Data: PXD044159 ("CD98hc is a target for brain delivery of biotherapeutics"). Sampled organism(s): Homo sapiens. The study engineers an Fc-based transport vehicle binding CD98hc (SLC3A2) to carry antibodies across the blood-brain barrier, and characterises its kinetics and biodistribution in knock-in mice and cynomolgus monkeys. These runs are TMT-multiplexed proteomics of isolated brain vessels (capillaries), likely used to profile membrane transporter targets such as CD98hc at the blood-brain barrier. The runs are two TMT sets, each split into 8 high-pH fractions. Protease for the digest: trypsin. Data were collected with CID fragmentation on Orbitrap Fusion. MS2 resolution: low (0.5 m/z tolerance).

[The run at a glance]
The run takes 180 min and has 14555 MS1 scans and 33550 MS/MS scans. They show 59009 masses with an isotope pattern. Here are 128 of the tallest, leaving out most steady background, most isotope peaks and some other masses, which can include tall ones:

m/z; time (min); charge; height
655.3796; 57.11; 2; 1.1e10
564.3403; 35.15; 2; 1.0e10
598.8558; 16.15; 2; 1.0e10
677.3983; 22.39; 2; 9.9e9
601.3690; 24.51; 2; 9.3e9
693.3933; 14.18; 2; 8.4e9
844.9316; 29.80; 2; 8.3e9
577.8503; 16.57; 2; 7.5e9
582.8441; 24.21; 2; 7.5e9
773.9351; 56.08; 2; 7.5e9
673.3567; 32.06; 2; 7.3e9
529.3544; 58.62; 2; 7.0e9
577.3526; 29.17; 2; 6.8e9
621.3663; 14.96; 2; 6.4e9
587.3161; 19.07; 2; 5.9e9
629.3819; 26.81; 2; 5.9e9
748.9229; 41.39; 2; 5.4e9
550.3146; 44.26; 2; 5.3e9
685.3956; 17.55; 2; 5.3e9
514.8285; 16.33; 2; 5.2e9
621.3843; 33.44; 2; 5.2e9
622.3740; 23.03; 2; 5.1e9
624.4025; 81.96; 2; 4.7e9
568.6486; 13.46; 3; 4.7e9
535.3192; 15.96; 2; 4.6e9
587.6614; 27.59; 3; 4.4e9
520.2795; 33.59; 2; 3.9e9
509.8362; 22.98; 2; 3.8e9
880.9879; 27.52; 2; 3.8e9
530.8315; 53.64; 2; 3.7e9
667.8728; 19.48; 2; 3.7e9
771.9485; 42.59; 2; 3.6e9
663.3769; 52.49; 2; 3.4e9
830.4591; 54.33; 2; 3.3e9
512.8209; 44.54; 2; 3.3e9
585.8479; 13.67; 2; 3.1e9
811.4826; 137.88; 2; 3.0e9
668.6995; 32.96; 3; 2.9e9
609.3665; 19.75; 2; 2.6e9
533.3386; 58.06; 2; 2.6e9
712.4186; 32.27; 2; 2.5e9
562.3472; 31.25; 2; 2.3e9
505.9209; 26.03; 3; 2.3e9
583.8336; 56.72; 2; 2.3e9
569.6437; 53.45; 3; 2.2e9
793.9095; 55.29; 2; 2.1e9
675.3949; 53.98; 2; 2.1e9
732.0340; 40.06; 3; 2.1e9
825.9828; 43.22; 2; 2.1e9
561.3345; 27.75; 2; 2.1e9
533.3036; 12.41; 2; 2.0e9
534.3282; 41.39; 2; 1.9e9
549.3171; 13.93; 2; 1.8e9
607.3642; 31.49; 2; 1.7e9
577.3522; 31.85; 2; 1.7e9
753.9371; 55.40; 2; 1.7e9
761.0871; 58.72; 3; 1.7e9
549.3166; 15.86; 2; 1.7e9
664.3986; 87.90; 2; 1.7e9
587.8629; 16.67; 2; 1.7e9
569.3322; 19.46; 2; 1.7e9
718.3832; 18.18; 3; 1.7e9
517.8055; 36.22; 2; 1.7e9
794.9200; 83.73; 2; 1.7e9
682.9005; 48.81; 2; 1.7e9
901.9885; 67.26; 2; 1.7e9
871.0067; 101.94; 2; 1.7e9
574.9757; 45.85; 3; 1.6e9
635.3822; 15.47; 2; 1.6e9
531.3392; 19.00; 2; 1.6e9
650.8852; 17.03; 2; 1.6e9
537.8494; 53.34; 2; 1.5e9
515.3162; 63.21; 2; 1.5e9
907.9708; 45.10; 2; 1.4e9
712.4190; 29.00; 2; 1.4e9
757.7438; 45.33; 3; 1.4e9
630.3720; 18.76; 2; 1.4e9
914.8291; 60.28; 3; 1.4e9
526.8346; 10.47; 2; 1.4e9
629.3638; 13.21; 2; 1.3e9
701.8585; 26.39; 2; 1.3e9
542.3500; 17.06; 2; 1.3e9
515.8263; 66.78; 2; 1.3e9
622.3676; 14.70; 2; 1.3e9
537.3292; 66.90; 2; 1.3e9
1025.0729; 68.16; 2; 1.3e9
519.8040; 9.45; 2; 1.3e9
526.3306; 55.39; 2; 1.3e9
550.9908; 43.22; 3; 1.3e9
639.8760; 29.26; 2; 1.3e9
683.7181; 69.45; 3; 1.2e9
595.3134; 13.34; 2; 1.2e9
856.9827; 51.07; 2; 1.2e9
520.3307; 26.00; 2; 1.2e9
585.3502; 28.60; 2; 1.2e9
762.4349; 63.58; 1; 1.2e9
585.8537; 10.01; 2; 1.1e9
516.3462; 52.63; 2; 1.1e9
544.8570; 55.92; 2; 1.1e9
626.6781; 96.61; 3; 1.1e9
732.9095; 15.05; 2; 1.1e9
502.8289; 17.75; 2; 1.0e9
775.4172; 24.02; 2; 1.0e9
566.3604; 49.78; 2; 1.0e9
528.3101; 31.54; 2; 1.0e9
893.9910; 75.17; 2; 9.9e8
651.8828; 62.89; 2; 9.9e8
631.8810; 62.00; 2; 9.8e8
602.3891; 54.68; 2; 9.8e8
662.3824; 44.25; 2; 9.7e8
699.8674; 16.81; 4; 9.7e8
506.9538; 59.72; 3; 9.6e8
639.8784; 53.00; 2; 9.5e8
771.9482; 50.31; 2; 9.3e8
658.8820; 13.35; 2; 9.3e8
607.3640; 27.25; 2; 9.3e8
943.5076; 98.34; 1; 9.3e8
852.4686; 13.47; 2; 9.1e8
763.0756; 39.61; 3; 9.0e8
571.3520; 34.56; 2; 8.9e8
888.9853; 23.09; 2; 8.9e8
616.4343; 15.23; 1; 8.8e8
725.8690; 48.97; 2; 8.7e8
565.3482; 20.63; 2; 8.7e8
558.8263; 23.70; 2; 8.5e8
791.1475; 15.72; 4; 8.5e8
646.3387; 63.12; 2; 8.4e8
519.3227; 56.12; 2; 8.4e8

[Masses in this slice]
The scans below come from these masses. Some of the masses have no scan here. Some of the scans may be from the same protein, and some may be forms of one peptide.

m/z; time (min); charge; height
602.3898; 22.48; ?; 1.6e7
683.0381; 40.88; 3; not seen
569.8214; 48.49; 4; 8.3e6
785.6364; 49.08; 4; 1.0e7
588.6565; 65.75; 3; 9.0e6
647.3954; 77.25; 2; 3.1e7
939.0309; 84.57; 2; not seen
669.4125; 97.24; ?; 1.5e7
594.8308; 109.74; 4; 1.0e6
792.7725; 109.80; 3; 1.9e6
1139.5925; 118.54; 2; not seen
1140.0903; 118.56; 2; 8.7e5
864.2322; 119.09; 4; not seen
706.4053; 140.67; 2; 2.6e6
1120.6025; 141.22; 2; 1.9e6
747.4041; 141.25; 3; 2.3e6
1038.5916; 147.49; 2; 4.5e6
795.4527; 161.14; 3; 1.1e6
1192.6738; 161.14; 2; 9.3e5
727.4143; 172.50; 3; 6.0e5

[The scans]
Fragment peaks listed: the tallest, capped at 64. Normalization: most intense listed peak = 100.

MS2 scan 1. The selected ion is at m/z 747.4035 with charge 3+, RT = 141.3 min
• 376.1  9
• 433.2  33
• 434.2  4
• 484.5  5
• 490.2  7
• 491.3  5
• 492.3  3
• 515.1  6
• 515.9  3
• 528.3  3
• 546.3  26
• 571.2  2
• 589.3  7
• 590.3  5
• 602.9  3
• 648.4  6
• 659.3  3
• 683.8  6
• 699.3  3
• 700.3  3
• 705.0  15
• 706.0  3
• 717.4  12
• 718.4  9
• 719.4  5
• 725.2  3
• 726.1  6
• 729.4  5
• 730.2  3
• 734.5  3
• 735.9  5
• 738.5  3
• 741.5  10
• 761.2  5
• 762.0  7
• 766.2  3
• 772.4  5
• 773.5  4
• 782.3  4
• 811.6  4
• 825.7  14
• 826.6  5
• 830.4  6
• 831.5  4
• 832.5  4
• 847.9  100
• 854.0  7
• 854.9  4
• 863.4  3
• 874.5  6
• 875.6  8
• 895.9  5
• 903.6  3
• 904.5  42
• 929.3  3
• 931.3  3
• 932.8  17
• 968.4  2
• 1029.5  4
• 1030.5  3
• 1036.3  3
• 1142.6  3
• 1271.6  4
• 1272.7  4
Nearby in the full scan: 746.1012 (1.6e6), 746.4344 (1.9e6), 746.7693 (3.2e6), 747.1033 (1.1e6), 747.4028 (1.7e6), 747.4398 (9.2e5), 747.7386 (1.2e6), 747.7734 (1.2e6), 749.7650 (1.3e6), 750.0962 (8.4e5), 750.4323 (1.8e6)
Plausible peptides:
- [TMT6plex]-EDQGIYTC[Carbamidomethyl]VATNILGK[TMT6plex] (confidence 0.99)
Assignments:
• 376.1  9 y1
• 433.2  33 y2
• 434.2  4 y2 13C
• 484.5  5 ?
• 490.2  7 ?
• 491.3  5 ?
• 492.3  3 ?
• 515.1  6 ?
• 515.9  3 ?
• 528.3  3 y3-18
• 546.3  26 y3
• 571.2  2 ?
• 589.3  7 ?
• 590.3  5 ?
• 602.9  3 y9^2
• 648.4  6 ?
• 659.3  3 ?
• 683.8  6 ?
• 699.3  3 ?
• 700.3  3 ?
• 705.0  15 ?
• 706.0  3 ?
• 717.4  12 ?
• 718.4  9 ?
• 719.4  5 ?
• 725.2  3 ?
• 726.1  6 ?
• 729.4  5 ?
• 730.2  3 ?
• 734.5  3 ?
• 735.9  5 ?
• 738.5  3 ?
• 741.5  10 parent-18^3
• 761.2  5 ?
• 762.0  7 ?
• 766.2  3 ?
• 772.4  5 b5
• 773.5  4 ?
• 782.3  4 ?
• 811.6  4 ?
• 825.7  14 ?
• 826.6  5 ?
• 830.4  6 ?
• 831.5  4 ?
• 832.5  4 ?
• 847.9  100 b13^2
• 854.0  7 ?
• 854.9  4 ?
• 863.4  3 ?
• 874.5  6 y6
• 875.6  8 ?
• 895.9  5 ?
• 903.6  3 ?
• 904.5  42 b14^2
• 929.3  3 ?
• 931.3  3 ?
• 932.8  17 ?
• 968.4  2 ?
• 1029.5  4 ?
• 1030.5  3 ?
• 1036.3  3 ?
• 1142.6  3 ?
• 1271.6  4 ?
• 1272.7  4 ?

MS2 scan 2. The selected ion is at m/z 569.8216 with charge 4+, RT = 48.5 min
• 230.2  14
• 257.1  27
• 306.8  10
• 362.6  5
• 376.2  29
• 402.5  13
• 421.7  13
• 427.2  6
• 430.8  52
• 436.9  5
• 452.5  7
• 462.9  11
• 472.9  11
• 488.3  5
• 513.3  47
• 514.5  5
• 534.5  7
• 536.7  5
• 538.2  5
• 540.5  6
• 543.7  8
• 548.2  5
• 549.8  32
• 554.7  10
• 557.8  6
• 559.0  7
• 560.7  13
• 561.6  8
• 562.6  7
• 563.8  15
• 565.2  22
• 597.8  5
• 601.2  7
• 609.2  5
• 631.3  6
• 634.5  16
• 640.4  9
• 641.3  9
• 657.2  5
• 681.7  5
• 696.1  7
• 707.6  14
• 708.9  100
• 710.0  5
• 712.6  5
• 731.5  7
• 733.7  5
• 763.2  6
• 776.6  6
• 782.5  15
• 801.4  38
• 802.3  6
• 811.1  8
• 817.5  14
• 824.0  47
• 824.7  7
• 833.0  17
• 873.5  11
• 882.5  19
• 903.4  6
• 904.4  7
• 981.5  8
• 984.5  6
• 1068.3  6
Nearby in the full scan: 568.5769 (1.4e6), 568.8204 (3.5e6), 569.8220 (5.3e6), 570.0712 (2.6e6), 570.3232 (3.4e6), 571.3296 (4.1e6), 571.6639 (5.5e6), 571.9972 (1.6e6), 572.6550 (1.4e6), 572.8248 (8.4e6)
Plausible peptides:
- [TMT6plex]-K[TMT6plex]HEAFETDFTVHK[TMT6plex] (confidence 0.99)
Assignments:
• 230.2  14 ?
• 257.1  27 y2^2
• 306.8  10 y3^2
• 362.6  5 ?
• 376.2  29 y1
• 402.5  13 ?
• 421.7  13 ?
• 427.2  6 ?
• 430.8  52 y5^2
• 436.9  5 ?
• 452.5  7 ?
• 462.9  11 b4^2
• 472.9  11 ?
• 488.3  5 y6^2
• 513.3  47 y2
• 514.5  5 y2 13C
• 534.5  7 ?
• 536.7  5 ?
• 538.2  5 ?
• 540.5  6 ?
• 543.7  8 ?
• 548.2  5 ?
• 549.8  32 ?
• 554.7  10 ?
• 557.8  6 ?
• 559.0  7 ?
• 560.7  13 ?
• 561.6  8 ?
• 562.6  7 ?
• 563.8  15 ?
• 565.2  22 ?
• 597.8  5 ?
• 601.2  7 ?
• 609.2  5 ?
• 631.3  6 ?
• 634.5  16 b12^3
• 640.4  9 ?
• 641.3  9 ?
• 657.2  5 ?
• 681.7  5 ?
• 696.1  7 ?
• 707.6  14 ?
• 708.9  100 b8^2
• 710.0  5 ?
• 712.6  5 y10^2
• 731.5  7 ?
• 733.7  5 ?
• 763.2  6 ?
• 776.6  6 ?
• 782.5  15 b9^2
• 801.4  38 ?
• 802.3  6 ?
• 811.1  8 ?
• 817.5  14 ?
• 824.0  47 b10-18^2
• 824.7  7 ?
• 833.0  17 b10^2
• 873.5  11 b11-18^2
• 882.5  19 b11^2
• 903.4  6 ?
• 904.4  7 ?
• 981.5  8 ?
• 984.5  6 ?
• 1068.3  6 ?

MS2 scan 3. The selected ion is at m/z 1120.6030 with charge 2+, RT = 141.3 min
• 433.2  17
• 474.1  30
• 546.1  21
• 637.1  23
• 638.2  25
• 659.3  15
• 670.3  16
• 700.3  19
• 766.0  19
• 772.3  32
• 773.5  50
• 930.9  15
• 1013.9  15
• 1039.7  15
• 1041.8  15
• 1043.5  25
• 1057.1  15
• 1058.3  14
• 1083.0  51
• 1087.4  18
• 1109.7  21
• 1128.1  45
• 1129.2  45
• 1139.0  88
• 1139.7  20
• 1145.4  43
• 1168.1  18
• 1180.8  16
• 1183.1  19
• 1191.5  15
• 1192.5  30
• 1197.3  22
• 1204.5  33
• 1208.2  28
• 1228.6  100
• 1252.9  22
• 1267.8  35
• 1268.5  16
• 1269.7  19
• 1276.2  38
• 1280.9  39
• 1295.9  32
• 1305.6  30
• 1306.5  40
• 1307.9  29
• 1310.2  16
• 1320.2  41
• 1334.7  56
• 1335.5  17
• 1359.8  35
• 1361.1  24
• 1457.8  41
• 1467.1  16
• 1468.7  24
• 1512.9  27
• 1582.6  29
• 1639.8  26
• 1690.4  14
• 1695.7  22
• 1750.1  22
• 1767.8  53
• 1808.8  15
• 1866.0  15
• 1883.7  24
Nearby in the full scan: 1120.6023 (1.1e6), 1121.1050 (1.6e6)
Same neutral mass as scan 1, in a different charge state and at about the same time. The peaks in common include that scan's b5, y2 and y3.
Plausible peptides:
- [TMT6plex]-EDQGIYTC[Carbamidomethyl]VATNILGK[TMT6plex] (confidence 0.90)
Assignments:
• 433.2  17 y2
• 474.1  30 b2
• 546.1  21 y3
• 637.1  23 ?
• 638.2  25 ?
• 659.3  15 b4 or y4
• 670.3  16 ?
• 700.3  19 ?
• 766.0  19 ?
• 772.3  32 b5
• 773.5  50 y5
• 930.9  15 ?
• 1013.9  15 ?
• 1039.7  15 ?
• 1041.8  15 ?
• 1043.5  25 ?
• 1057.1  15 ?
• 1058.3  14 ?
• 1083.0  51 ?
• 1087.4  18 ?
• 1109.7  21 ?
• 1128.1  45 ?
• 1129.2  45 ?
• 1139.0  88 ?
• 1139.7  20 ?
• 1145.4  43 ?
• 1168.1  18 ?
• 1180.8  16 ?
• 1183.1  19 ?
• 1191.5  15 ?
• 1192.5  30 ?
• 1197.3  22 ?
• 1204.5  33 y9
• 1208.2  28 ?
• 1228.6  100 ?
• 1252.9  22 ?
• 1267.8  35 ?
• 1268.5  16 ?
• 1269.7  19 ?
• 1276.2  38 ?
• 1280.9  39 ?
• 1295.9  32 ?
• 1305.6  30 y10
• 1306.5  40 ?
• 1307.9  29 ?
• 1310.2  16 ?
• 1320.2  41 ?
• 1334.7  56 ?
• 1335.5  17 ?
• 1359.8  35 ?
• 1361.1  24 ?
• 1457.8  41 ?
• 1467.1  16 ?
• 1468.7  24 y11
• 1512.9  27 ?
• 1582.6  29 ?
• 1639.8  26 ?
• 1690.4  14 ?
• 1695.7  22 ?
• 1750.1  22 ?
• 1767.8  53 ?
• 1808.8  15 ?
• 1866.0  15 ?
• 1883.7  24 ?

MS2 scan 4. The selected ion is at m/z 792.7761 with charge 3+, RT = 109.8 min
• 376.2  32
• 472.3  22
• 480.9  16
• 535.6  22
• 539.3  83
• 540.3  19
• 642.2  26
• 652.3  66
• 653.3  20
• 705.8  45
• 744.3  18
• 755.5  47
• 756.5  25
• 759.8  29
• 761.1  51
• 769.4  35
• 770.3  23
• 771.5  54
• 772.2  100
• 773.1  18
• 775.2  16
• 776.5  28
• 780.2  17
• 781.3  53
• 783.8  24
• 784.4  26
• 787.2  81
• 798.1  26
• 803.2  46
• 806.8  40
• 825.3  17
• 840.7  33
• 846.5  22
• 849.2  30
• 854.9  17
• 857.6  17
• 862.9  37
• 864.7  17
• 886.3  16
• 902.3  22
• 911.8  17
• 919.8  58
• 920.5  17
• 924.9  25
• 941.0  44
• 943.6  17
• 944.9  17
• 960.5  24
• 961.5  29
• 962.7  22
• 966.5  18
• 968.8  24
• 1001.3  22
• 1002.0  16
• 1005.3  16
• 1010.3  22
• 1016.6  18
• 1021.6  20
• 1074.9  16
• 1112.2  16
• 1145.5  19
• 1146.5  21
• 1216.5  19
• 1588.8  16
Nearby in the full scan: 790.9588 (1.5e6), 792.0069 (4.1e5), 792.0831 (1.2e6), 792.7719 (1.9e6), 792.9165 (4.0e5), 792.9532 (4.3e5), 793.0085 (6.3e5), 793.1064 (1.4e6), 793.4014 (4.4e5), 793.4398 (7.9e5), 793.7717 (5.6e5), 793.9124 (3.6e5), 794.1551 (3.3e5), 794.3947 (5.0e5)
Plausible peptides:
- [TMT6plex]-EIGLLTC[Carbamidomethyl]EATVNGHLYK[TMT6plex] (confidence 0.90)
Assignments:
• 376.2  32 y1
• 472.3  22 b2
• 480.9  16 y6^2
• 535.6  22 ?
• 539.3  83 y2
• 540.3  19 y2 13C
• 642.2  26 b4
• 652.3  66 y3
• 653.3  20 y3 13C
• 705.8  45 ?
• 744.3  18 ?
• 755.5  47 b5
• 756.5  25 b5 13C
• 759.8  29 ?
• 761.1  51 y11^2
• 769.4  35 ?
• 770.3  23 ?
• 771.5  54 y4-18
• 772.2  100 ?
• 773.1  18 ?
• 775.2  16 ?
• 776.5  28 ?
• 780.2  17 ?
• 781.3  53 ?
• 783.8  24 ?
• 784.4  26 ?
• 787.2  81 ?
• 798.1  26 ?
• 803.2  46 ?
• 806.8  40 ?
• 825.3  17 ?
• 840.7  33 ?
• 846.5  22 y5
• 849.2  30 ?
• 854.9  17 ?
• 857.6  17 ?
• 862.9  37 b14^2
• 864.7  17 ?
• 886.3  16 ?
• 902.3  22 ?
• 911.8  17 ?
• 919.8  58 b15^2
• 920.5  17 ?
• 924.9  25 y14^2
• 941.0  44 ?
• 943.6  17 ?
• 944.9  17 ?
• 960.5  24 y6
• 961.5  29 ?
• 962.7  22 ?
• 966.5  18 ?
• 968.8  24 ?
• 1001.3  22 b16^2
• 1002.0  16 ?
• 1005.3  16 ?
• 1010.3  22 ?
• 1016.6  18 b7
• 1021.6  20 ?
• 1074.9  16 ?
• 1112.2  16 ?
• 1145.5  19 b8
• 1146.5  21 ?
• 1216.5  19 b9
• 1588.8  16 ?

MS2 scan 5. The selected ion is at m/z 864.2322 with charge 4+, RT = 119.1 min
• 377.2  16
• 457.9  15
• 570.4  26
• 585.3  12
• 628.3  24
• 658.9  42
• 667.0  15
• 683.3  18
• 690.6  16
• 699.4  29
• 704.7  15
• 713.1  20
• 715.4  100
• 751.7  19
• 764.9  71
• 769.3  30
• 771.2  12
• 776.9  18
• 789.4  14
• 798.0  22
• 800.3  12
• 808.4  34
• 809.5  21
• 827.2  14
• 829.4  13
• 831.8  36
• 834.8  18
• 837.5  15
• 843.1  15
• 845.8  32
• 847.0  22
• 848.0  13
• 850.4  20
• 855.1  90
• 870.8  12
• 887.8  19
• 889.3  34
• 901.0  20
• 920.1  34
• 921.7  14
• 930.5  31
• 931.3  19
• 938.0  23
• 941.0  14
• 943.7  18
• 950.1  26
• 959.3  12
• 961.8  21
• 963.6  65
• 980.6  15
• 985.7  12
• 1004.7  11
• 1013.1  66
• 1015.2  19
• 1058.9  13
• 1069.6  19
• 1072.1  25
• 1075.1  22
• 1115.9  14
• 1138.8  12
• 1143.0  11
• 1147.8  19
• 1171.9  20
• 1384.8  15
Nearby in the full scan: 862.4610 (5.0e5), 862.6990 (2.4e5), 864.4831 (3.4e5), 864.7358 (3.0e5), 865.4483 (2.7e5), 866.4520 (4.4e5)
Plausible peptides:
- [TMT6plex]-REVPVASGSGFIVSEDGLIVTNAHVVTNK[TMT6plex] (confidence 0.99)
Assignments:
• 377.2  16 ?
• 457.9  15 ?
• 570.4  26 ?
• 585.3  12 b10^2
• 628.3  24 ?
• 658.9  42 b11^2
• 667.0  15 ?
• 683.3  18 ?
• 690.6  16 y4
• 699.4  29 ?
• 704.7  15 ?
• 713.1  20 y11^2
• 715.4  100 b12^2
• 751.7  19 ?
• 764.9  71 b13^2
• 769.3  30 ?
• 771.2  12 ?
• 776.9  18 ?
• 789.4  14 y5
• 798.0  22 y13^2
• 800.3  12 ?
• 808.4  34 b14^2
• 809.5  21 ?
• 827.2  14 ?
• 829.4  13 ?
• 831.8  36 ?
• 834.8  18 ?
• 837.5  15 ?
• 843.1  15 ?
• 845.8  32 ?
• 847.0  22 ?
• 848.0  13 ?
• 850.4  20 ?
• 855.1  90 ?
• 870.8  12 ?
• 887.8  19 ?
• 889.3  34 b24^3
• 901.0  20 ?
• 920.1  34 y15^2
• 921.7  14 b16-18^2
• 930.5  31 b16^2
• 931.3  19 ?
• 938.0  23 ?
• 941.0  14 ?
• 943.7  18 ?
• 950.1  26 ?
• 959.3  12 b17^2
• 961.8  21 ?
• 963.6  65 y16^2
• 980.6  15 y7-17 or y27^3
• 985.7  12 ?
• 1004.7  11 ?
• 1013.1  66 y17^2
• 1015.2  19 ?
• 1058.9  13 ?
• 1069.6  19 y18^2
• 1072.1  25 b19^2
• 1075.1  22 ?
• 1115.9  14 ?
• 1138.8  12 ?
• 1143.0  11 ?
• 1147.8  19 ?
• 1171.9  20 y20^2
• 1384.8  15 ?

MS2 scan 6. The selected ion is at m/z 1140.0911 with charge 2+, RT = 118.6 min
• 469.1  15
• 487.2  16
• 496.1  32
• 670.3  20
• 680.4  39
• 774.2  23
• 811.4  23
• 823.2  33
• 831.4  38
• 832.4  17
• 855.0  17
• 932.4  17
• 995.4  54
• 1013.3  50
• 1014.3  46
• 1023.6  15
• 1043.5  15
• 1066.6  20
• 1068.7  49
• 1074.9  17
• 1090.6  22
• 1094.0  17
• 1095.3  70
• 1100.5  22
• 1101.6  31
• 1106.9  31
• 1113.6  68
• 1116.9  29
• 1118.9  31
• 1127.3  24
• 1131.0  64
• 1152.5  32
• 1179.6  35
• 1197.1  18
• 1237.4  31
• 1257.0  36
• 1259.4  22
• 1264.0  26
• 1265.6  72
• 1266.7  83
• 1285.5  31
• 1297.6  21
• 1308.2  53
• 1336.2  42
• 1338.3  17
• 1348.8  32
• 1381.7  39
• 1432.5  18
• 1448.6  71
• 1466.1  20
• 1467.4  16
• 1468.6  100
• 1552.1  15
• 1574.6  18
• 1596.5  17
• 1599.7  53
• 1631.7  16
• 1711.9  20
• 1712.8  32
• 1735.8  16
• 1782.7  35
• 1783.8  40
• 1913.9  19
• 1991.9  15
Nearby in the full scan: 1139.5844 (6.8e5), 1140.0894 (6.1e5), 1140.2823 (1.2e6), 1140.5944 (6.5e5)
Plausible peptides:
- [TMT6plex]-HEALMSDLSAYGSSIQALR picked at isotope +1 (confidence 0.90)
- [TMT6plex]-HEALMSDLSAYGSSIQ[Deamidated]ALR (confidence 0.10)
Either deamidation, or the instrument picked a heavier isotope.
Assignments (best match):
• 469.1  15 y4-18
• 487.2  16 y4
• 496.1  32 b2
• 670.3  20 y6-17
• 680.4  39 b4
• 774.2  23 y7
• 811.4  23 b5
• 823.2  33 ?
• 831.4  38 y8
• 832.4  17 y8 13C
• 855.0  17 ?
• 932.4  17 ?
• 995.4  54 b7-18
• 1013.3  50 b7
• 1014.3  46 ?
• 1023.6  15 ?
• 1043.5  15 ?
• 1066.6  20 ?
• 1068.7  49 ?
• 1074.9  17 ?
• 1090.6  22 ?
• 1094.0  17 ?
• 1095.3  70 ?
• 1100.5  22 ?
• 1101.6  31 ?
• 1106.9  31 ?
• 1113.6  68 ?
• 1116.9  29 ?
• 1118.9  31 ?
• 1127.3  24 ?
• 1131.0  64 ?
• 1152.5  32 y11
• 1179.6  35 ?
• 1197.1  18 ?
• 1237.4  31 ?
• 1257.0  36 ?
• 1259.4  22 ?
• 1264.0  26 ?
• 1265.6  72 y12
• 1266.7  83 ?
• 1285.5  31 ?
• 1297.6  21 ?
• 1308.2  53 ?
• 1336.2  42 ?
• 1338.3  17 ?
• 1348.8  32 ?
• 1381.7  39 ?
• 1432.5  18 ?
• 1448.6  71 ?
• 1466.1  20 ?
• 1467.4  16 y14
• 1468.6  100 ?
• 1552.1  15 ?
• 1574.6  18 ?
• 1596.5  17 ?
• 1599.7  53 ?
• 1631.7  16 ?
• 1711.9  20 y16
• 1712.8  32 ?
• 1735.8  16 ?
• 1782.7  35 y17
• 1783.8  40 y17 13C
• 1913.9  19 ?
• 1991.9  15 ?

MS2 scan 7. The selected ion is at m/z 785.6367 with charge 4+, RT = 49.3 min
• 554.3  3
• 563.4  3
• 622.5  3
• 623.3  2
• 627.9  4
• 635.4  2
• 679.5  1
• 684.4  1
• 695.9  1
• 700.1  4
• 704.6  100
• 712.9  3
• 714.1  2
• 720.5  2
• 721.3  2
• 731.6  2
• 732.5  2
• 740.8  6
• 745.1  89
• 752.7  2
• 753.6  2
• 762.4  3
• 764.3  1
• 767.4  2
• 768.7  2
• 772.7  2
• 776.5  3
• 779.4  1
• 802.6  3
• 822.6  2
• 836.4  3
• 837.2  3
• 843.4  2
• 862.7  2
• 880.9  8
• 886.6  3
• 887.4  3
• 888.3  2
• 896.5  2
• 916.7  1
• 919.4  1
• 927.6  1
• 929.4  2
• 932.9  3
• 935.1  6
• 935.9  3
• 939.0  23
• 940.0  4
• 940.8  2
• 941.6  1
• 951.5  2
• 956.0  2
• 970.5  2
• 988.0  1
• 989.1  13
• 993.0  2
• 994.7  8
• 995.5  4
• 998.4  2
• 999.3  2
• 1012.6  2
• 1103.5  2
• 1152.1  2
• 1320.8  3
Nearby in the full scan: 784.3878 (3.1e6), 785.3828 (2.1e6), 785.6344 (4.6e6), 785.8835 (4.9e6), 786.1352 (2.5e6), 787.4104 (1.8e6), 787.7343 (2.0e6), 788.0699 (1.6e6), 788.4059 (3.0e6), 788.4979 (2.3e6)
Plausible peptides: none found

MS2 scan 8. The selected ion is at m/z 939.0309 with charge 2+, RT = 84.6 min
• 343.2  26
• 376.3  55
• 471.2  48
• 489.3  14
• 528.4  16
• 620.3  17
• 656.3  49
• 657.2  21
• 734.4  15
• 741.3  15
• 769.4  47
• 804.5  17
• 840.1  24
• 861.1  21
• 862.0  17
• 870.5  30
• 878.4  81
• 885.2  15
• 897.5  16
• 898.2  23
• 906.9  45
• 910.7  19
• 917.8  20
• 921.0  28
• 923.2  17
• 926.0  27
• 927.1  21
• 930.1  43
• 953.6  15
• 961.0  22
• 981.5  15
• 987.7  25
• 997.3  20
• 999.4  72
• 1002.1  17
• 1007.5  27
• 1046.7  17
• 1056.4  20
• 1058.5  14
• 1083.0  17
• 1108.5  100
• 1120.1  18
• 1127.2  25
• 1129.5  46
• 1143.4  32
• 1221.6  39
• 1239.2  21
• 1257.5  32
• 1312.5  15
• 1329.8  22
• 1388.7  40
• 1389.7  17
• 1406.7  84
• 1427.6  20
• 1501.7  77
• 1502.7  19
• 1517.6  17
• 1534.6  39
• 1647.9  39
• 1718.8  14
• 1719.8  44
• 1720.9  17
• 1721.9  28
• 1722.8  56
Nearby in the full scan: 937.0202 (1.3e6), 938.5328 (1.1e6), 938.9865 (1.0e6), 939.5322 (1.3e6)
Plausible peptides:
- [TMT6plex]-LQGQITEGSNMIK[TMT6plex] (confidence 0.99)
Assignments:
• 343.2  26 b1
• 376.3  55 y1
• 471.2  48 b2
• 489.3  14 y2
• 528.4  16 b3
• 620.3  17 y3
• 656.3  49 b4
• 657.2  21 b4 13C
• 734.4  15 y4
• 741.3  15 a5
• 769.4  47 b5
• 804.5  17 ?
• 840.1  24 ?
• 861.1  21 ?
• 862.0  17 ?
• 870.5  30 b6
• 878.4  81 y6
• 885.2  15 ?
• 897.5  16 ?
• 898.2  23 ?
• 906.9  45 ?
• 910.7  19 ?
• 917.8  20 ?
• 921.0  28 ?
• 923.2  17 ?
• 926.0  27 ?
• 927.1  21 ?
• 930.1  43 parent-18^2
• 953.6  15 ?
• 961.0  22 ?
• 981.5  15 b7-18
• 987.7  25 ?
• 997.3  20 ?
• 999.4  72 b7
• 1002.1  17 ?
• 1007.5  27 y7
• 1046.7  17 ?
• 1056.4  20 b8
• 1058.5  14 ?
• 1083.0  17 ?
• 1108.5  100 y8
• 1120.1  18 ?
• 1127.2  25 ?
• 1129.5  46 ?
• 1143.4  32 b9
• 1221.6  39 y9
• 1239.2  21 ?
• 1257.5  32 b10
• 1312.5  15 ?
• 1329.8  22 ?
• 1388.7  40 b11
• 1389.7  17 ?
• 1406.7  84 y11
• 1427.6  20 ?
• 1501.7  77 b12
• 1502.7  19 b12 13C
• 1517.6  17 y12-17
• 1534.6  39 y12
• 1647.9  39 ?
• 1718.8  14 ?
• 1719.8  44 ?
• 1720.9  17 ?
• 1721.9  28 ?
• 1722.8  56 ?

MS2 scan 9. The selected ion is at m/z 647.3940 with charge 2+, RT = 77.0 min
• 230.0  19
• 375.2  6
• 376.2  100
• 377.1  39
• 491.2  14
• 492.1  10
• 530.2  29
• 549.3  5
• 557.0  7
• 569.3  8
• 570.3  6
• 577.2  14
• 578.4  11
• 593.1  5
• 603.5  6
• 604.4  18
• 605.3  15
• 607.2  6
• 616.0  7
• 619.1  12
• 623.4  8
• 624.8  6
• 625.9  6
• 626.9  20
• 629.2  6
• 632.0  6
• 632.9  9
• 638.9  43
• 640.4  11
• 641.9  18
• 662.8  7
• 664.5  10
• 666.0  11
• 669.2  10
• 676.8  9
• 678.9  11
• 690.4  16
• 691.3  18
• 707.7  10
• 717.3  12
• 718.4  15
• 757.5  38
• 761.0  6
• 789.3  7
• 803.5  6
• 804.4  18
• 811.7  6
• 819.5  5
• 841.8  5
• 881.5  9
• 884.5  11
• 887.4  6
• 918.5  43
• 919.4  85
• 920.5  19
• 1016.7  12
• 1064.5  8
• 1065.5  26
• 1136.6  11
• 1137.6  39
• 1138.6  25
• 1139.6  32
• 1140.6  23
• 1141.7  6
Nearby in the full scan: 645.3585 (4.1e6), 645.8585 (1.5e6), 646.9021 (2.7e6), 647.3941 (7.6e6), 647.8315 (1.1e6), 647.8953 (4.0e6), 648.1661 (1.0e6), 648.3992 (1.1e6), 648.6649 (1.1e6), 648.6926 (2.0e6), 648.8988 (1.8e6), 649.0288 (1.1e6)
Plausible peptides:
- [TMT6plex]-PSYLIDK[TMT6plex] (confidence 0.60)
Assignments:
• 230.0  19 ?
• 375.2  6 ?
• 376.2  100 y1
• 377.1  39 ?
• 491.2  14 y2
• 492.1  10 ?
• 530.2  29 ?
• 549.3  5 a3
• 557.0  7 ?
• 569.3  8 ?
• 570.3  6 ?
• 577.2  14 b3
• 578.4  11 ?
• 593.1  5 ?
• 603.5  6 ?
• 604.4  18 y3
• 605.3  15 ?
• 607.2  6 ?
• 616.0  7 ?
• 619.1  12 ?
• 623.4  8 ?
• 624.8  6 ?
• 625.9  6 ?
• 626.9  20 ?
• 629.2  6 ?
• 632.0  6 ?
• 632.9  9 ?
• 638.9  43 ?
• 640.4  11 ?
• 641.9  18 ?
• 662.8  7 ?
• 664.5  10 ?
• 666.0  11 ?
• 669.2  10 ?
• 676.8  9 ?
• 678.9  11 ?
• 690.4  16 b4
• 691.3  18 ?
• 707.7  10 ?
• 717.3  12 y4
• 718.4  15 ?
• 757.5  38 ?
• 761.0  6 ?
• 789.3  7 ?
• 803.5  6 b5
• 804.4  18 ?
• 811.7  6 ?
• 819.5  5 ?
• 841.8  5 ?
• 881.5  9 ?
• 884.5  11 ?
• 887.4  6 ?
• 918.5  43 b6
• 919.4  85 ?
• 920.5  19 ?
• 1016.7  12 ?
• 1064.5  8 ?
• 1065.5  26 ?
• 1136.6  11 ?
• 1137.6  39 ?
• 1138.6  25 ?
• 1139.6  32 ?
• 1140.6  23 ?
• 1141.7  6 ?

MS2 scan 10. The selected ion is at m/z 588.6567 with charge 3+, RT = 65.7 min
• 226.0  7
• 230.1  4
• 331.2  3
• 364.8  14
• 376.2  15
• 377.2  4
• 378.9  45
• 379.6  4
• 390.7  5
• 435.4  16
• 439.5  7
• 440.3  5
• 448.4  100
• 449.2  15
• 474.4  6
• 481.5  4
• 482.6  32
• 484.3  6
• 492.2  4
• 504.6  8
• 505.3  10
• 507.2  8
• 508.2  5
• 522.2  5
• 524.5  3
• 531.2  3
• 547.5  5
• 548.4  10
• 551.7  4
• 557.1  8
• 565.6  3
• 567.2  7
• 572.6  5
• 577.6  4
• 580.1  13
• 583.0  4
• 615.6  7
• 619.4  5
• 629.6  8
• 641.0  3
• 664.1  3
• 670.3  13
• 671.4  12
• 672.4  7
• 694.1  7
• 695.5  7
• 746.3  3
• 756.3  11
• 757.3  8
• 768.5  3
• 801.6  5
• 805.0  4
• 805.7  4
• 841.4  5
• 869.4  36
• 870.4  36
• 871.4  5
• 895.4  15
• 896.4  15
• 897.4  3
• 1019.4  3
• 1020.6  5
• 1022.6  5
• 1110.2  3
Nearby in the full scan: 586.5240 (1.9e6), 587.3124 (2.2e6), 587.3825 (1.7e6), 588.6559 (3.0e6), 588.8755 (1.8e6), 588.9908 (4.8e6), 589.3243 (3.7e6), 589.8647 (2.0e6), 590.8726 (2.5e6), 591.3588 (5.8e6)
Plausible peptides:
- [TMT6plex]-EYPHLPQYMK[TMT6plex] (confidence 0.99)
Assignments:
• 226.0  7 ?
• 230.1  4 ?
• 331.2  3 a1
• 364.8  14 ?
• 376.2  15 y1
• 377.2  4 y1 13C
• 378.9  45 b4^2
• 379.6  4 ?
• 390.7  5 ?
• 435.4  16 b5^2
• 439.5  7 ?
• 440.3  5 ?
• 448.4  100 y5^2
• 449.2  15 ?
• 474.4  6 ?
• 481.5  4 ?
• 482.6  32 ?
• 484.3  6 ?
• 492.2  4 ?
• 504.6  8 ?
• 505.3  10 ?
• 507.2  8 y2
• 508.2  5 ?
• 522.2  5 b2
• 524.5  3 ?
• 531.2  3 ?
• 547.5  5 ?
• 548.4  10 ?
• 551.7  4 ?
• 557.1  8 ?
• 565.6  3 ?
• 567.2  7 ?
• 572.6  5 ?
• 577.6  4 ?
• 580.1  13 ?
• 583.0  4 ?
• 615.6  7 ?
• 619.4  5 b3
• 629.6  8 b8^2
• 641.0  3 ?
• 664.1  3 ?
• 670.3  13 y3
• 671.4  12 ?
• 672.4  7 ?
• 694.1  7 ?
• 695.5  7 ?
• 746.3  3 ?
• 756.3  11 b4
• 757.3  8 ?
• 768.5  3 ?
• 801.6  5 ?
• 805.0  4 ?
• 805.7  4 ?
• 841.4  5 ?
• 869.4  36 b5
• 870.4  36 ?
• 871.4  5 ?
• 895.4  15 y5
• 896.4  15 ?
• 897.4  3 ?
• 1019.4  3 ?
• 1020.6  5 ?
• 1022.6  5 ?
• 1110.2  3 ?

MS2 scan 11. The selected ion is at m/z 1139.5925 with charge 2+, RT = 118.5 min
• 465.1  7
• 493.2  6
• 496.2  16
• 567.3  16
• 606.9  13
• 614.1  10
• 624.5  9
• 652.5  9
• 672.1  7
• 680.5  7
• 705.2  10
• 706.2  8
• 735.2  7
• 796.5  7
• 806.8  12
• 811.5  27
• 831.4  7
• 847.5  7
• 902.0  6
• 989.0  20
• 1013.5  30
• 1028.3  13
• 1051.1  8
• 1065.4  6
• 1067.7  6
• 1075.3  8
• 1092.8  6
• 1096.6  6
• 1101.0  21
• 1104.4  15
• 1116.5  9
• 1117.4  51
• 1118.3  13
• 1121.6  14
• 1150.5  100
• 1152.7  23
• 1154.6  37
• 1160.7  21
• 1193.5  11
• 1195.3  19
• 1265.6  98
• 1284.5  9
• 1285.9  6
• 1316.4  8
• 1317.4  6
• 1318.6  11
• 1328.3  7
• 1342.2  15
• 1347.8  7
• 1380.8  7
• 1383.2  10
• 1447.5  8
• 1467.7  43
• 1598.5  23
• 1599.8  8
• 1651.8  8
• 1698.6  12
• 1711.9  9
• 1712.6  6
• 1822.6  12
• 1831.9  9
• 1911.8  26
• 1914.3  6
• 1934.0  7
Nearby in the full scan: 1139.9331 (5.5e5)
Plausible peptides:
- [TMT6plex]-HEALMSDLSAYGSSIQALR (confidence 0.99)
Assignments:
• 465.1  7 ?
• 493.2  6 ?
• 496.2  16 b2
• 567.3  16 b3
• 606.9  13 ?
• 614.1  10 ?
• 624.5  9 ?
• 652.5  9 a4
• 672.1  7 ?
• 680.5  7 b4
• 705.2  10 ?
• 706.2  8 ?
• 735.2  7 ?
• 796.5  7 b13^2
• 806.8  12 ?
• 811.5  27 b5
• 831.4  7 y8
• 847.5  7 y16-18^2
• 902.0  6 ?
• 989.0  20 ?
• 1013.5  30 b7
• 1028.3  13 ?
• 1051.1  8 ?
• 1065.4  6 y10
• 1067.7  6 ?
• 1075.3  8 ?
• 1092.8  6 ?
• 1096.6  6 ?
• 1101.0  21 ?
• 1104.4  15 ?
• 1116.5  9 ?
• 1117.4  51 ?
• 1118.3  13 ?
• 1121.6  14 ?
• 1150.5  100 ?
• 1152.7  23 y11
• 1154.6  37 ?
• 1160.7  21 ?
• 1193.5  11 ?
• 1195.3  19 ?
• 1265.6  98 y12
• 1284.5  9 b10
• 1285.9  6 ?
• 1316.4  8 ?
• 1317.4  6 ?
• 1318.6  11 ?
• 1328.3  7 ?
• 1342.2  15 ?
• 1347.8  7 ?
• 1380.8  7 y13
• 1383.2  10 ?
• 1447.5  8 b11
• 1467.7  43 y14
• 1598.5  23 ?
• 1599.8  8 ?
• 1651.8  8 ?
• 1698.6  12 ?
• 1711.9  9 y16
• 1712.6  6 ?
• 1822.6  12 ?
• 1831.9  9 ?
• 1911.8  26 y18
• 1914.3  6 ?
• 1934.0  7 ?

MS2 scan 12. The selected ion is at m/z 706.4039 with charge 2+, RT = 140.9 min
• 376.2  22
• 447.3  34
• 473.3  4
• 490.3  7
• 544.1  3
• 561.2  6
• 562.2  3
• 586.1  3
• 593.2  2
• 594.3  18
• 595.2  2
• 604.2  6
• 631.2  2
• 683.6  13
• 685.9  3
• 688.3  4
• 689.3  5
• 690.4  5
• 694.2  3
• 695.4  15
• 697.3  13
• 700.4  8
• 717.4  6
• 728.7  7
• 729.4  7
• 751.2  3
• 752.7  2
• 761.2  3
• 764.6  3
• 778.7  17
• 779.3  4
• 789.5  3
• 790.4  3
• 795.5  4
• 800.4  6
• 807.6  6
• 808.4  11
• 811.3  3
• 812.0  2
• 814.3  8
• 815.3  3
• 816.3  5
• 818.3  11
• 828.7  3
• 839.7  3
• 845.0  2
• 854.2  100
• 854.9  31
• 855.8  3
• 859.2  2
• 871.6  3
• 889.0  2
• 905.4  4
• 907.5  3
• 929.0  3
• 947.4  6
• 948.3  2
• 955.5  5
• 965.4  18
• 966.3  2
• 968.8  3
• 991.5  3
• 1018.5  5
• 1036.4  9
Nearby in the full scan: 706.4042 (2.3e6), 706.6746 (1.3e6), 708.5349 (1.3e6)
Plausible peptides:
- VEDLFLTFAK[TMT6plex] (confidence 0.99)
Assignments:
• 376.2  22 y1
• 447.3  34 y2
• 473.3  4 ?
• 490.3  7 ?
• 544.1  3 ?
• 561.2  6 ?
• 562.2  3 ?
• 586.1  3 ?
• 593.2  2 ?
• 594.3  18 y3
• 595.2  2 y3 13C
• 604.2  6 b5
• 631.2  2 ?
• 683.6  13 ?
• 685.9  3 ?
• 688.3  4 ?
• 689.3  5 ?
• 690.4  5 ?
• 694.2  3 ?
• 695.4  15 y4
• 697.3  13 parent-18^2
• 700.4  8 ?
• 717.4  6 b6
• 728.7  7 ?
• 729.4  7 ?
• 751.2  3 ?
• 752.7  2 ?
• 761.2  3 ?
• 764.6  3 ?
• 778.7  17 ?
• 779.3  4 ?
• 789.5  3 ?
• 790.4  3 ?
• 795.5  4 ?
• 800.4  6 b7-18
• 807.6  6 ?
• 808.4  11 y5
• 811.3  3 ?
• 812.0  2 ?
• 814.3  8 ?
• 815.3  3 ?
• 816.3  5 ?
• 818.3  11 b7
• 828.7  3 ?
• 839.7  3 ?
• 845.0  2 ?
• 854.2  100 ?
• 854.9  31 ?
• 855.8  3 ?
• 859.2  2 ?
• 871.6  3 ?
• 889.0  2 ?
• 905.4  4 ?
• 907.5  3 ?
• 929.0  3 ?
• 947.4  6 b8-18
• 948.3  2 b8-18 13C
• 955.5  5 y6
• 965.4  18 b8
• 966.3  2 b8 13C
• 968.8  3 ?
• 991.5  3 ?
• 1018.5  5 b9-18
• 1036.4  9 b9

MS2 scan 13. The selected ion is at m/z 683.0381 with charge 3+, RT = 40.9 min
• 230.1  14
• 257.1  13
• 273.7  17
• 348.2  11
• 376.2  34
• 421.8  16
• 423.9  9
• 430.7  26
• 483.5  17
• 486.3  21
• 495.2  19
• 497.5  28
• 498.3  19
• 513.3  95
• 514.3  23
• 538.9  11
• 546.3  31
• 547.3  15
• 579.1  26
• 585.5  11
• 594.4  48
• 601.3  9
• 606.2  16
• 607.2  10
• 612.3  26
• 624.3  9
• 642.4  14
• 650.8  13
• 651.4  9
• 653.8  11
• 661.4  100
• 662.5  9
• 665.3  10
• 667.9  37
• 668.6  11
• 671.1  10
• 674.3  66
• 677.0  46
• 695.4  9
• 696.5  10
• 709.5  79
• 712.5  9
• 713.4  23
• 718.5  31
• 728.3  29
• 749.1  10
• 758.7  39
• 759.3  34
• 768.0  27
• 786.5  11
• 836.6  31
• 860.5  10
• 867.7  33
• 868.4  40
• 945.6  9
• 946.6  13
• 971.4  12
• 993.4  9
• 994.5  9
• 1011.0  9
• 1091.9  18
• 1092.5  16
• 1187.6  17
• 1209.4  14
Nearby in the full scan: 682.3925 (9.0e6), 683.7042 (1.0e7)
Against scan 2, the neutral mass is about 229.16 Da lighter. Shared peaks include scan 2's y1, y2, y2^2, y5^2 and y10^2. Moved by the same mass, divided by the ion's charge: that scan's b4^2 to 348.2, b9^2 to 667.9, b10^2 to 718.5.
Plausible peptides:
- [TMT6plex]-KHEAFETDFTVHK[TMT6plex] (confidence 0.50)
- K[TMT6plex]HEAFETDFTVHK[TMT6plex] (confidence 0.45)
The peaks do not settle the modification site.
Assignments (best match):
• 230.1  14 ?
• 257.1  13 y2^2
• 273.7  17 ?
• 348.2  11 b4^2
• 376.2  34 y1
• 421.8  16 b5^2
• 423.9  9 ?
• 430.7  26 y5^2
• 483.5  17 ?
• 486.3  21 b6^2
• 495.2  19 b2
• 497.5  28 ?
• 498.3  19 ?
• 513.3  95 y2
• 514.3  23 y2 13C
• 538.9  11 y7^2
• 546.3  31 ?
• 547.3  15 ?
• 579.1  26 ?
• 585.5  11 b8-18^2
• 594.4  48 b8^2 or y3-18
• 601.3  9 ?
• 606.2  16 b3-18
• 607.2  10 ?
• 612.3  26 y3
• 624.3  9 b3
• 642.4  14 ?
• 650.8  13 ?
• 651.4  9 ?
• 653.8  11 ?
• 661.4  100 ?
• 662.5  9 ?
• 665.3  10 ?
• 667.9  37 b9^2
• 668.6  11 ?
• 671.1  10 ?
• 674.3  66 ?
• 677.0  46 ?
• 695.4  9 b4
• 696.5  10 y4-17
• 709.5  79 b10-18^2
• 712.5  9 y10^2
• 713.4  23 y4
• 718.5  31 b10^2
• 728.3  29 ?
• 749.1  10 ?
• 758.7  39 ?
• 759.3  34 ?
• 768.0  27 b11^2 or y11-18^2
• 786.5  11 ?
• 836.6  31 b12^2
• 860.5  10 y5
• 867.7  33 ?
• 868.4  40 ?
• 945.6  9 ?
• 946.6  13 ?
• 971.4  12 b6
• 993.4  9 ?
• 994.5  9 ?
• 1011.0  9 ?
• 1091.9  18 ?
• 1092.5  16 ?
• 1187.6  17 b8
• 1209.4  14 ?

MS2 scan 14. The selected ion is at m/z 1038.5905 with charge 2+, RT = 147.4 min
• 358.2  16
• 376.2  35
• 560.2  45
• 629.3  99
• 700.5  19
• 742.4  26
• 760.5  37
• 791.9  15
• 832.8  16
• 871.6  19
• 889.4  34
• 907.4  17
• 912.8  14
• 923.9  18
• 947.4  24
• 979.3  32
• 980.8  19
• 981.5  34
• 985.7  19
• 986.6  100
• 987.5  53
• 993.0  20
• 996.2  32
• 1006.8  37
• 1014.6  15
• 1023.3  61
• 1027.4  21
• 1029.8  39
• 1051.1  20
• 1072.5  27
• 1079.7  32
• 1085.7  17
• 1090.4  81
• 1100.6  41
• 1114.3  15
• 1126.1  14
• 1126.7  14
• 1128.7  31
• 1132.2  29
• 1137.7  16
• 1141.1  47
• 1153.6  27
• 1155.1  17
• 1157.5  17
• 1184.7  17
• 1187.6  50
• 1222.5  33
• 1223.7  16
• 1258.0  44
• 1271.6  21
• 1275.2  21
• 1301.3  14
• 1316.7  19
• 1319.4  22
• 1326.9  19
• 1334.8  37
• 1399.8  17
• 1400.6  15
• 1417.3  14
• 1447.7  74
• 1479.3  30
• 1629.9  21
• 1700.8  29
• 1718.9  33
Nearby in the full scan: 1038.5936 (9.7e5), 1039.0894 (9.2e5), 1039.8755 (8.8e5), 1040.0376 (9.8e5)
Plausible peptides:
- [TMT6plex]-QVGDIFSNPETVLAK[TMT6plex] (confidence 0.99)
Assignments:
• 358.2  16 b1 or y1-18
• 376.2  35 y1
• 560.2  45 y3
• 629.3  99 b4
• 700.5  19 ?
• 742.4  26 b5
• 760.5  37 y5
• 791.9  15 ?
• 832.8  16 ?
• 871.6  19 b6-18 or y6-18
• 889.4  34 b6 or y6
• 907.4  17 ?
• 912.8  14 ?
• 923.9  18 ?
• 947.4  24 ?
• 979.3  32 ?
• 980.8  19 ?
• 981.5  34 ?
• 985.7  19 ?
• 986.6  100 y7
• 987.5  53 y7 13C
• 993.0  20 ?
• 996.2  32 ?
• 1006.8  37 ?
• 1014.6  15 ?
• 1023.3  61 ?
• 1027.4  21 ?
• 1029.8  39 parent-18^2
• 1051.1  20 ?
• 1072.5  27 b8-18
• 1079.7  32 ?
• 1085.7  17 ?
• 1090.4  81 b8
• 1100.6  41 y8
• 1114.3  15 ?
• 1126.1  14 ?
• 1126.7  14 ?
• 1128.7  31 ?
• 1132.2  29 ?
• 1137.7  16 ?
• 1141.1  47 ?
• 1153.6  27 ?
• 1155.1  17 ?
• 1157.5  17 ?
• 1184.7  17 ?
• 1187.6  50 y9
• 1222.5  33 ?
• 1223.7  16 ?
• 1258.0  44 ?
• 1271.6  21 ?
• 1275.2  21 ?
• 1301.3  14 ?
• 1316.7  19 b10 or y10-18
• 1319.4  22 ?
• 1326.9  19 ?
• 1334.8  37 y10
• 1399.8  17 b11-18
• 1400.6  15 ?
• 1417.3  14 ?
• 1447.7  74 y11
• 1479.3  30 ?
• 1629.9  21 b13
• 1700.8  29 b14
• 1718.9  33 y14

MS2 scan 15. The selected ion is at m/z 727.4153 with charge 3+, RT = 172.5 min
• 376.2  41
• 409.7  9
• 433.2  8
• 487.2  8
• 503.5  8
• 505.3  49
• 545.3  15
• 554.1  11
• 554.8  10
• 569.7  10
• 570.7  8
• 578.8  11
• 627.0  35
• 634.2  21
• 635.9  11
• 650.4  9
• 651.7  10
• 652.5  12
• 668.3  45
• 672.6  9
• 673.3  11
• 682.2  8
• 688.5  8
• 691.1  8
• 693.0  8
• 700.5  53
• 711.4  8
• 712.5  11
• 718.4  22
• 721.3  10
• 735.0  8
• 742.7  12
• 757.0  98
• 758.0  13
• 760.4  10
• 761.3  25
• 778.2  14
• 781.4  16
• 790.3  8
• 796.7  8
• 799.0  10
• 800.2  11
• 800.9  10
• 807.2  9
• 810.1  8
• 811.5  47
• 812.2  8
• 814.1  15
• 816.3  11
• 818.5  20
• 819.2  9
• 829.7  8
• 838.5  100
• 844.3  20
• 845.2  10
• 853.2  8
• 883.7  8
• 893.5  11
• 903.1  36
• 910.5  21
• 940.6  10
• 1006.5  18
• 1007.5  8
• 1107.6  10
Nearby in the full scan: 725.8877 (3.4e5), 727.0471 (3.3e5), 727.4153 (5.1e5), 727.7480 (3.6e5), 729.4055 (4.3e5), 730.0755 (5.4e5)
Plausible peptides:
- [TMT6plex]-ELPNPLLTYELYEK[TMT6plex] (confidence 0.99)
Assignments:
• 376.2  41 y1
• 409.7  9 ?
• 433.2  8 ?
• 487.2  8 y2-18
• 503.5  8 ?
• 505.3  49 y2
• 545.3  15 b8-18^2
• 554.1  11 ?
• 554.8  10 b8^2
• 569.7  10 ?
• 570.7  8 ?
• 578.8  11 ?
• 627.0  35 b9-18^2
• 634.2  21 ?
• 635.9  11 ?
• 650.4  9 ?
• 651.7  10 ?
• 652.5  12 ?
• 668.3  45 y3
• 672.6  9 ?
• 673.3  11 ?
• 682.2  8 ?
• 688.5  8 ?
• 691.1  8 ?
• 693.0  8 ?
• 700.5  53 b10^2
• 711.4  8 ?
• 712.5  11 ?
• 718.4  22 ?
• 721.3  10 ?
• 735.0  8 ?
• 742.7  12 ?
• 757.0  98 b11^2
• 758.0  13 ?
• 760.4  10 ?
• 761.3  25 ?
• 778.2  14 ?
• 781.4  16 y4
• 790.3  8 ?
• 796.7  8 ?
• 799.0  10 ?
• 800.2  11 ?
• 800.9  10 ?
• 807.2  9 ?
• 810.1  8 ?
• 811.5  47 ?
• 812.2  8 ?
• 814.1  15 ?
• 816.3  11 ?
• 818.5  20 ?
• 819.2  9 ?
• 829.7  8 ?
• 838.5  100 b12^2
• 844.3  20 ?
• 845.2  10 ?
• 853.2  8 ?
• 883.7  8 ?
• 893.5  11 b6
• 903.1  36 b13^2
• 910.5  21 y5
• 940.6  10 ?
• 1006.5  18 ?
• 1007.5  8 ?
• 1107.6  10 b8

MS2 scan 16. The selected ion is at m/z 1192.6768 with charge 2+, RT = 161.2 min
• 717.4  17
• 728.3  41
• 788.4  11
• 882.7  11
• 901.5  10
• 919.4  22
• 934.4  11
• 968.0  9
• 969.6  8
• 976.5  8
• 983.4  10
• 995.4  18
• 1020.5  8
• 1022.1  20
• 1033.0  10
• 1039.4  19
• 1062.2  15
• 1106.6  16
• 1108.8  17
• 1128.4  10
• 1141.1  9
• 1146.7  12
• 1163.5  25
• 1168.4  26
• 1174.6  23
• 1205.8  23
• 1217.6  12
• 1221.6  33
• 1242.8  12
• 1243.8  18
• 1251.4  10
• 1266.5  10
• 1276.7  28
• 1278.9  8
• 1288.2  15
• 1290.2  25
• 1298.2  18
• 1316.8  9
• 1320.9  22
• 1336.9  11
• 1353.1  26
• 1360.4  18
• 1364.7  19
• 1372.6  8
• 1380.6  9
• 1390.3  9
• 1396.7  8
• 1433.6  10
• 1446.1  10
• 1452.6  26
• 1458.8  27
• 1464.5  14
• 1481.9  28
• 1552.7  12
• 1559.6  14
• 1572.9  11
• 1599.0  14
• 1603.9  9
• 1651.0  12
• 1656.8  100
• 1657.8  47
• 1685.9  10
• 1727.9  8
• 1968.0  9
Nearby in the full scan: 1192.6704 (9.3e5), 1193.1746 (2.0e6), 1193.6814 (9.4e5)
Plausible peptides:
- [TMT6plex]-IQQEPGIILGPGSSTLFIER (confidence 0.90)
Assignments:
• 717.4  17 ?
• 728.3  41 b4
• 788.4  11 ?
• 882.7  11 ?
• 901.5  10 ?
• 919.4  22 ?
• 934.4  11 ?
• 968.0  9 ?
• 969.6  8 ?
• 976.5  8 ?
• 983.4  10 ?
• 995.4  18 b7
• 1020.5  8 ?
• 1022.1  20 ?
• 1033.0  10 ?
• 1039.4  19 ?
• 1062.2  15 ?
• 1106.6  16 y10
• 1108.8  17 ?
• 1128.4  10 ?
• 1141.1  9 ?
• 1146.7  12 ?
• 1163.5  25 y11
• 1168.4  26 ?
• 1174.6  23 ?
• 1205.8  23 ?
• 1217.6  12 ?
• 1221.6  33 b9
• 1242.8  12 ?
• 1243.8  18 ?
• 1251.4  10 ?
• 1266.5  10 ?
• 1276.7  28 ?
• 1278.9  8 ?
• 1288.2  15 ?
• 1290.2  25 ?
• 1298.2  18 ?
• 1316.8  9 ?
• 1320.9  22 ?
• 1336.9  11 ?
• 1353.1  26 ?
• 1360.4  18 ?
• 1364.7  19 ?
• 1372.6  8 ?
• 1380.6  9 ?
• 1390.3  9 ?
• 1396.7  8 ?
• 1433.6  10 ?
• 1446.1  10 ?
• 1452.6  26 ?
• 1458.8  27 ?
• 1464.5  14 ?
• 1481.9  28 ?
• 1552.7  12 ?
• 1559.6  14 ?
• 1572.9  11 ?
• 1599.0  14 ?
• 1603.9  9 ?
• 1651.0  12 ?
• 1656.8  100 y16
• 1657.8  47 y16 13C
• 1685.9  10 ?
• 1727.9  8 ?
• 1968.0  9 b17

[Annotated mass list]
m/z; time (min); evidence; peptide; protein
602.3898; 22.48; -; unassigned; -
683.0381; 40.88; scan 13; [TMT6plex]-KHEAFETDFTVHK[TMT6plex] (site uncertain); SPTAN1
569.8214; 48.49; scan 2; [TMT6plex]-K[TMT6plex]HEAFETDFTVHK[TMT6plex]; SPTAN1
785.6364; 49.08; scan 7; unassigned; -
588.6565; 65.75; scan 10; [TMT6plex]-EYPHLPQYMK[TMT6plex]; COL8A1
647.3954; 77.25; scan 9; [TMT6plex]-PSYLIDK[TMT6plex] (uncertain); -
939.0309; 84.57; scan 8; [TMT6plex]-LQGQITEGSNMIK[TMT6plex]; KAT7
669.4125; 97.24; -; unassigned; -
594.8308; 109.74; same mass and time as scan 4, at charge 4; [TMT6plex]-EIGLLTC[Carbamidomethyl]EATVNGHLYK[TMT6plex]; FLT1
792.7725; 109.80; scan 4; [TMT6plex]-EIGLLTC[Carbamidomethyl]EATVNGHLYK[TMT6plex]; FLT1
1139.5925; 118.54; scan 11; [TMT6plex]-HEALMSDLSAYGSSIQALR; SPTAN1
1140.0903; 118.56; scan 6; [TMT6plex]-HEALMSDLSAYGSSIQALR picked at isotope +1; SPTAN1
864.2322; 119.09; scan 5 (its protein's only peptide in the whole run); [TMT6plex]-REVPVASGSGFIVSEDGLIVTNAHVVTNK[TMT6plex]; HTRA1 (rests on one peptide)
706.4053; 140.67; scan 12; VEDLFLTFAK[TMT6plex]; SPTAN1
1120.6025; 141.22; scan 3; [TMT6plex]-EDQGIYTC[Carbamidomethyl]VATNILGK[TMT6plex]; NFASC
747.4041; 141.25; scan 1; [TMT6plex]-EDQGIYTC[Carbamidomethyl]VATNILGK[TMT6plex]; NFASC
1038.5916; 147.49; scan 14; [TMT6plex]-QVGDIFSNPETVLAK[TMT6plex]; EXOC5
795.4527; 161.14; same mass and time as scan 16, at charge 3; [TMT6plex]-IQQEPGIILGPGSSTLFIER; FLT1
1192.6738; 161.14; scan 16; [TMT6plex]-IQQEPGIILGPGSSTLFIER; FLT1
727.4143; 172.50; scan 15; [TMT6plex]-ELPNPLLTYELYEK[TMT6plex]; ARHGAP31

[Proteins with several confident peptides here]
- Scans 2, 6, 11, 12 and 13: 3 peptides of Spectrin alpha chain, non-erythrocytic 1 (SPTAN1, Q13813). These scans cover residues 932-950, 1911-1923 and 2089-2098 of its 2472 residues.
- Scans 4 and 16: 2 peptides of Vascular endothelial growth factor receptor 1 (FLT1, P17948). These scans cover residues 201-217 and 701-720 of its 1338 residues.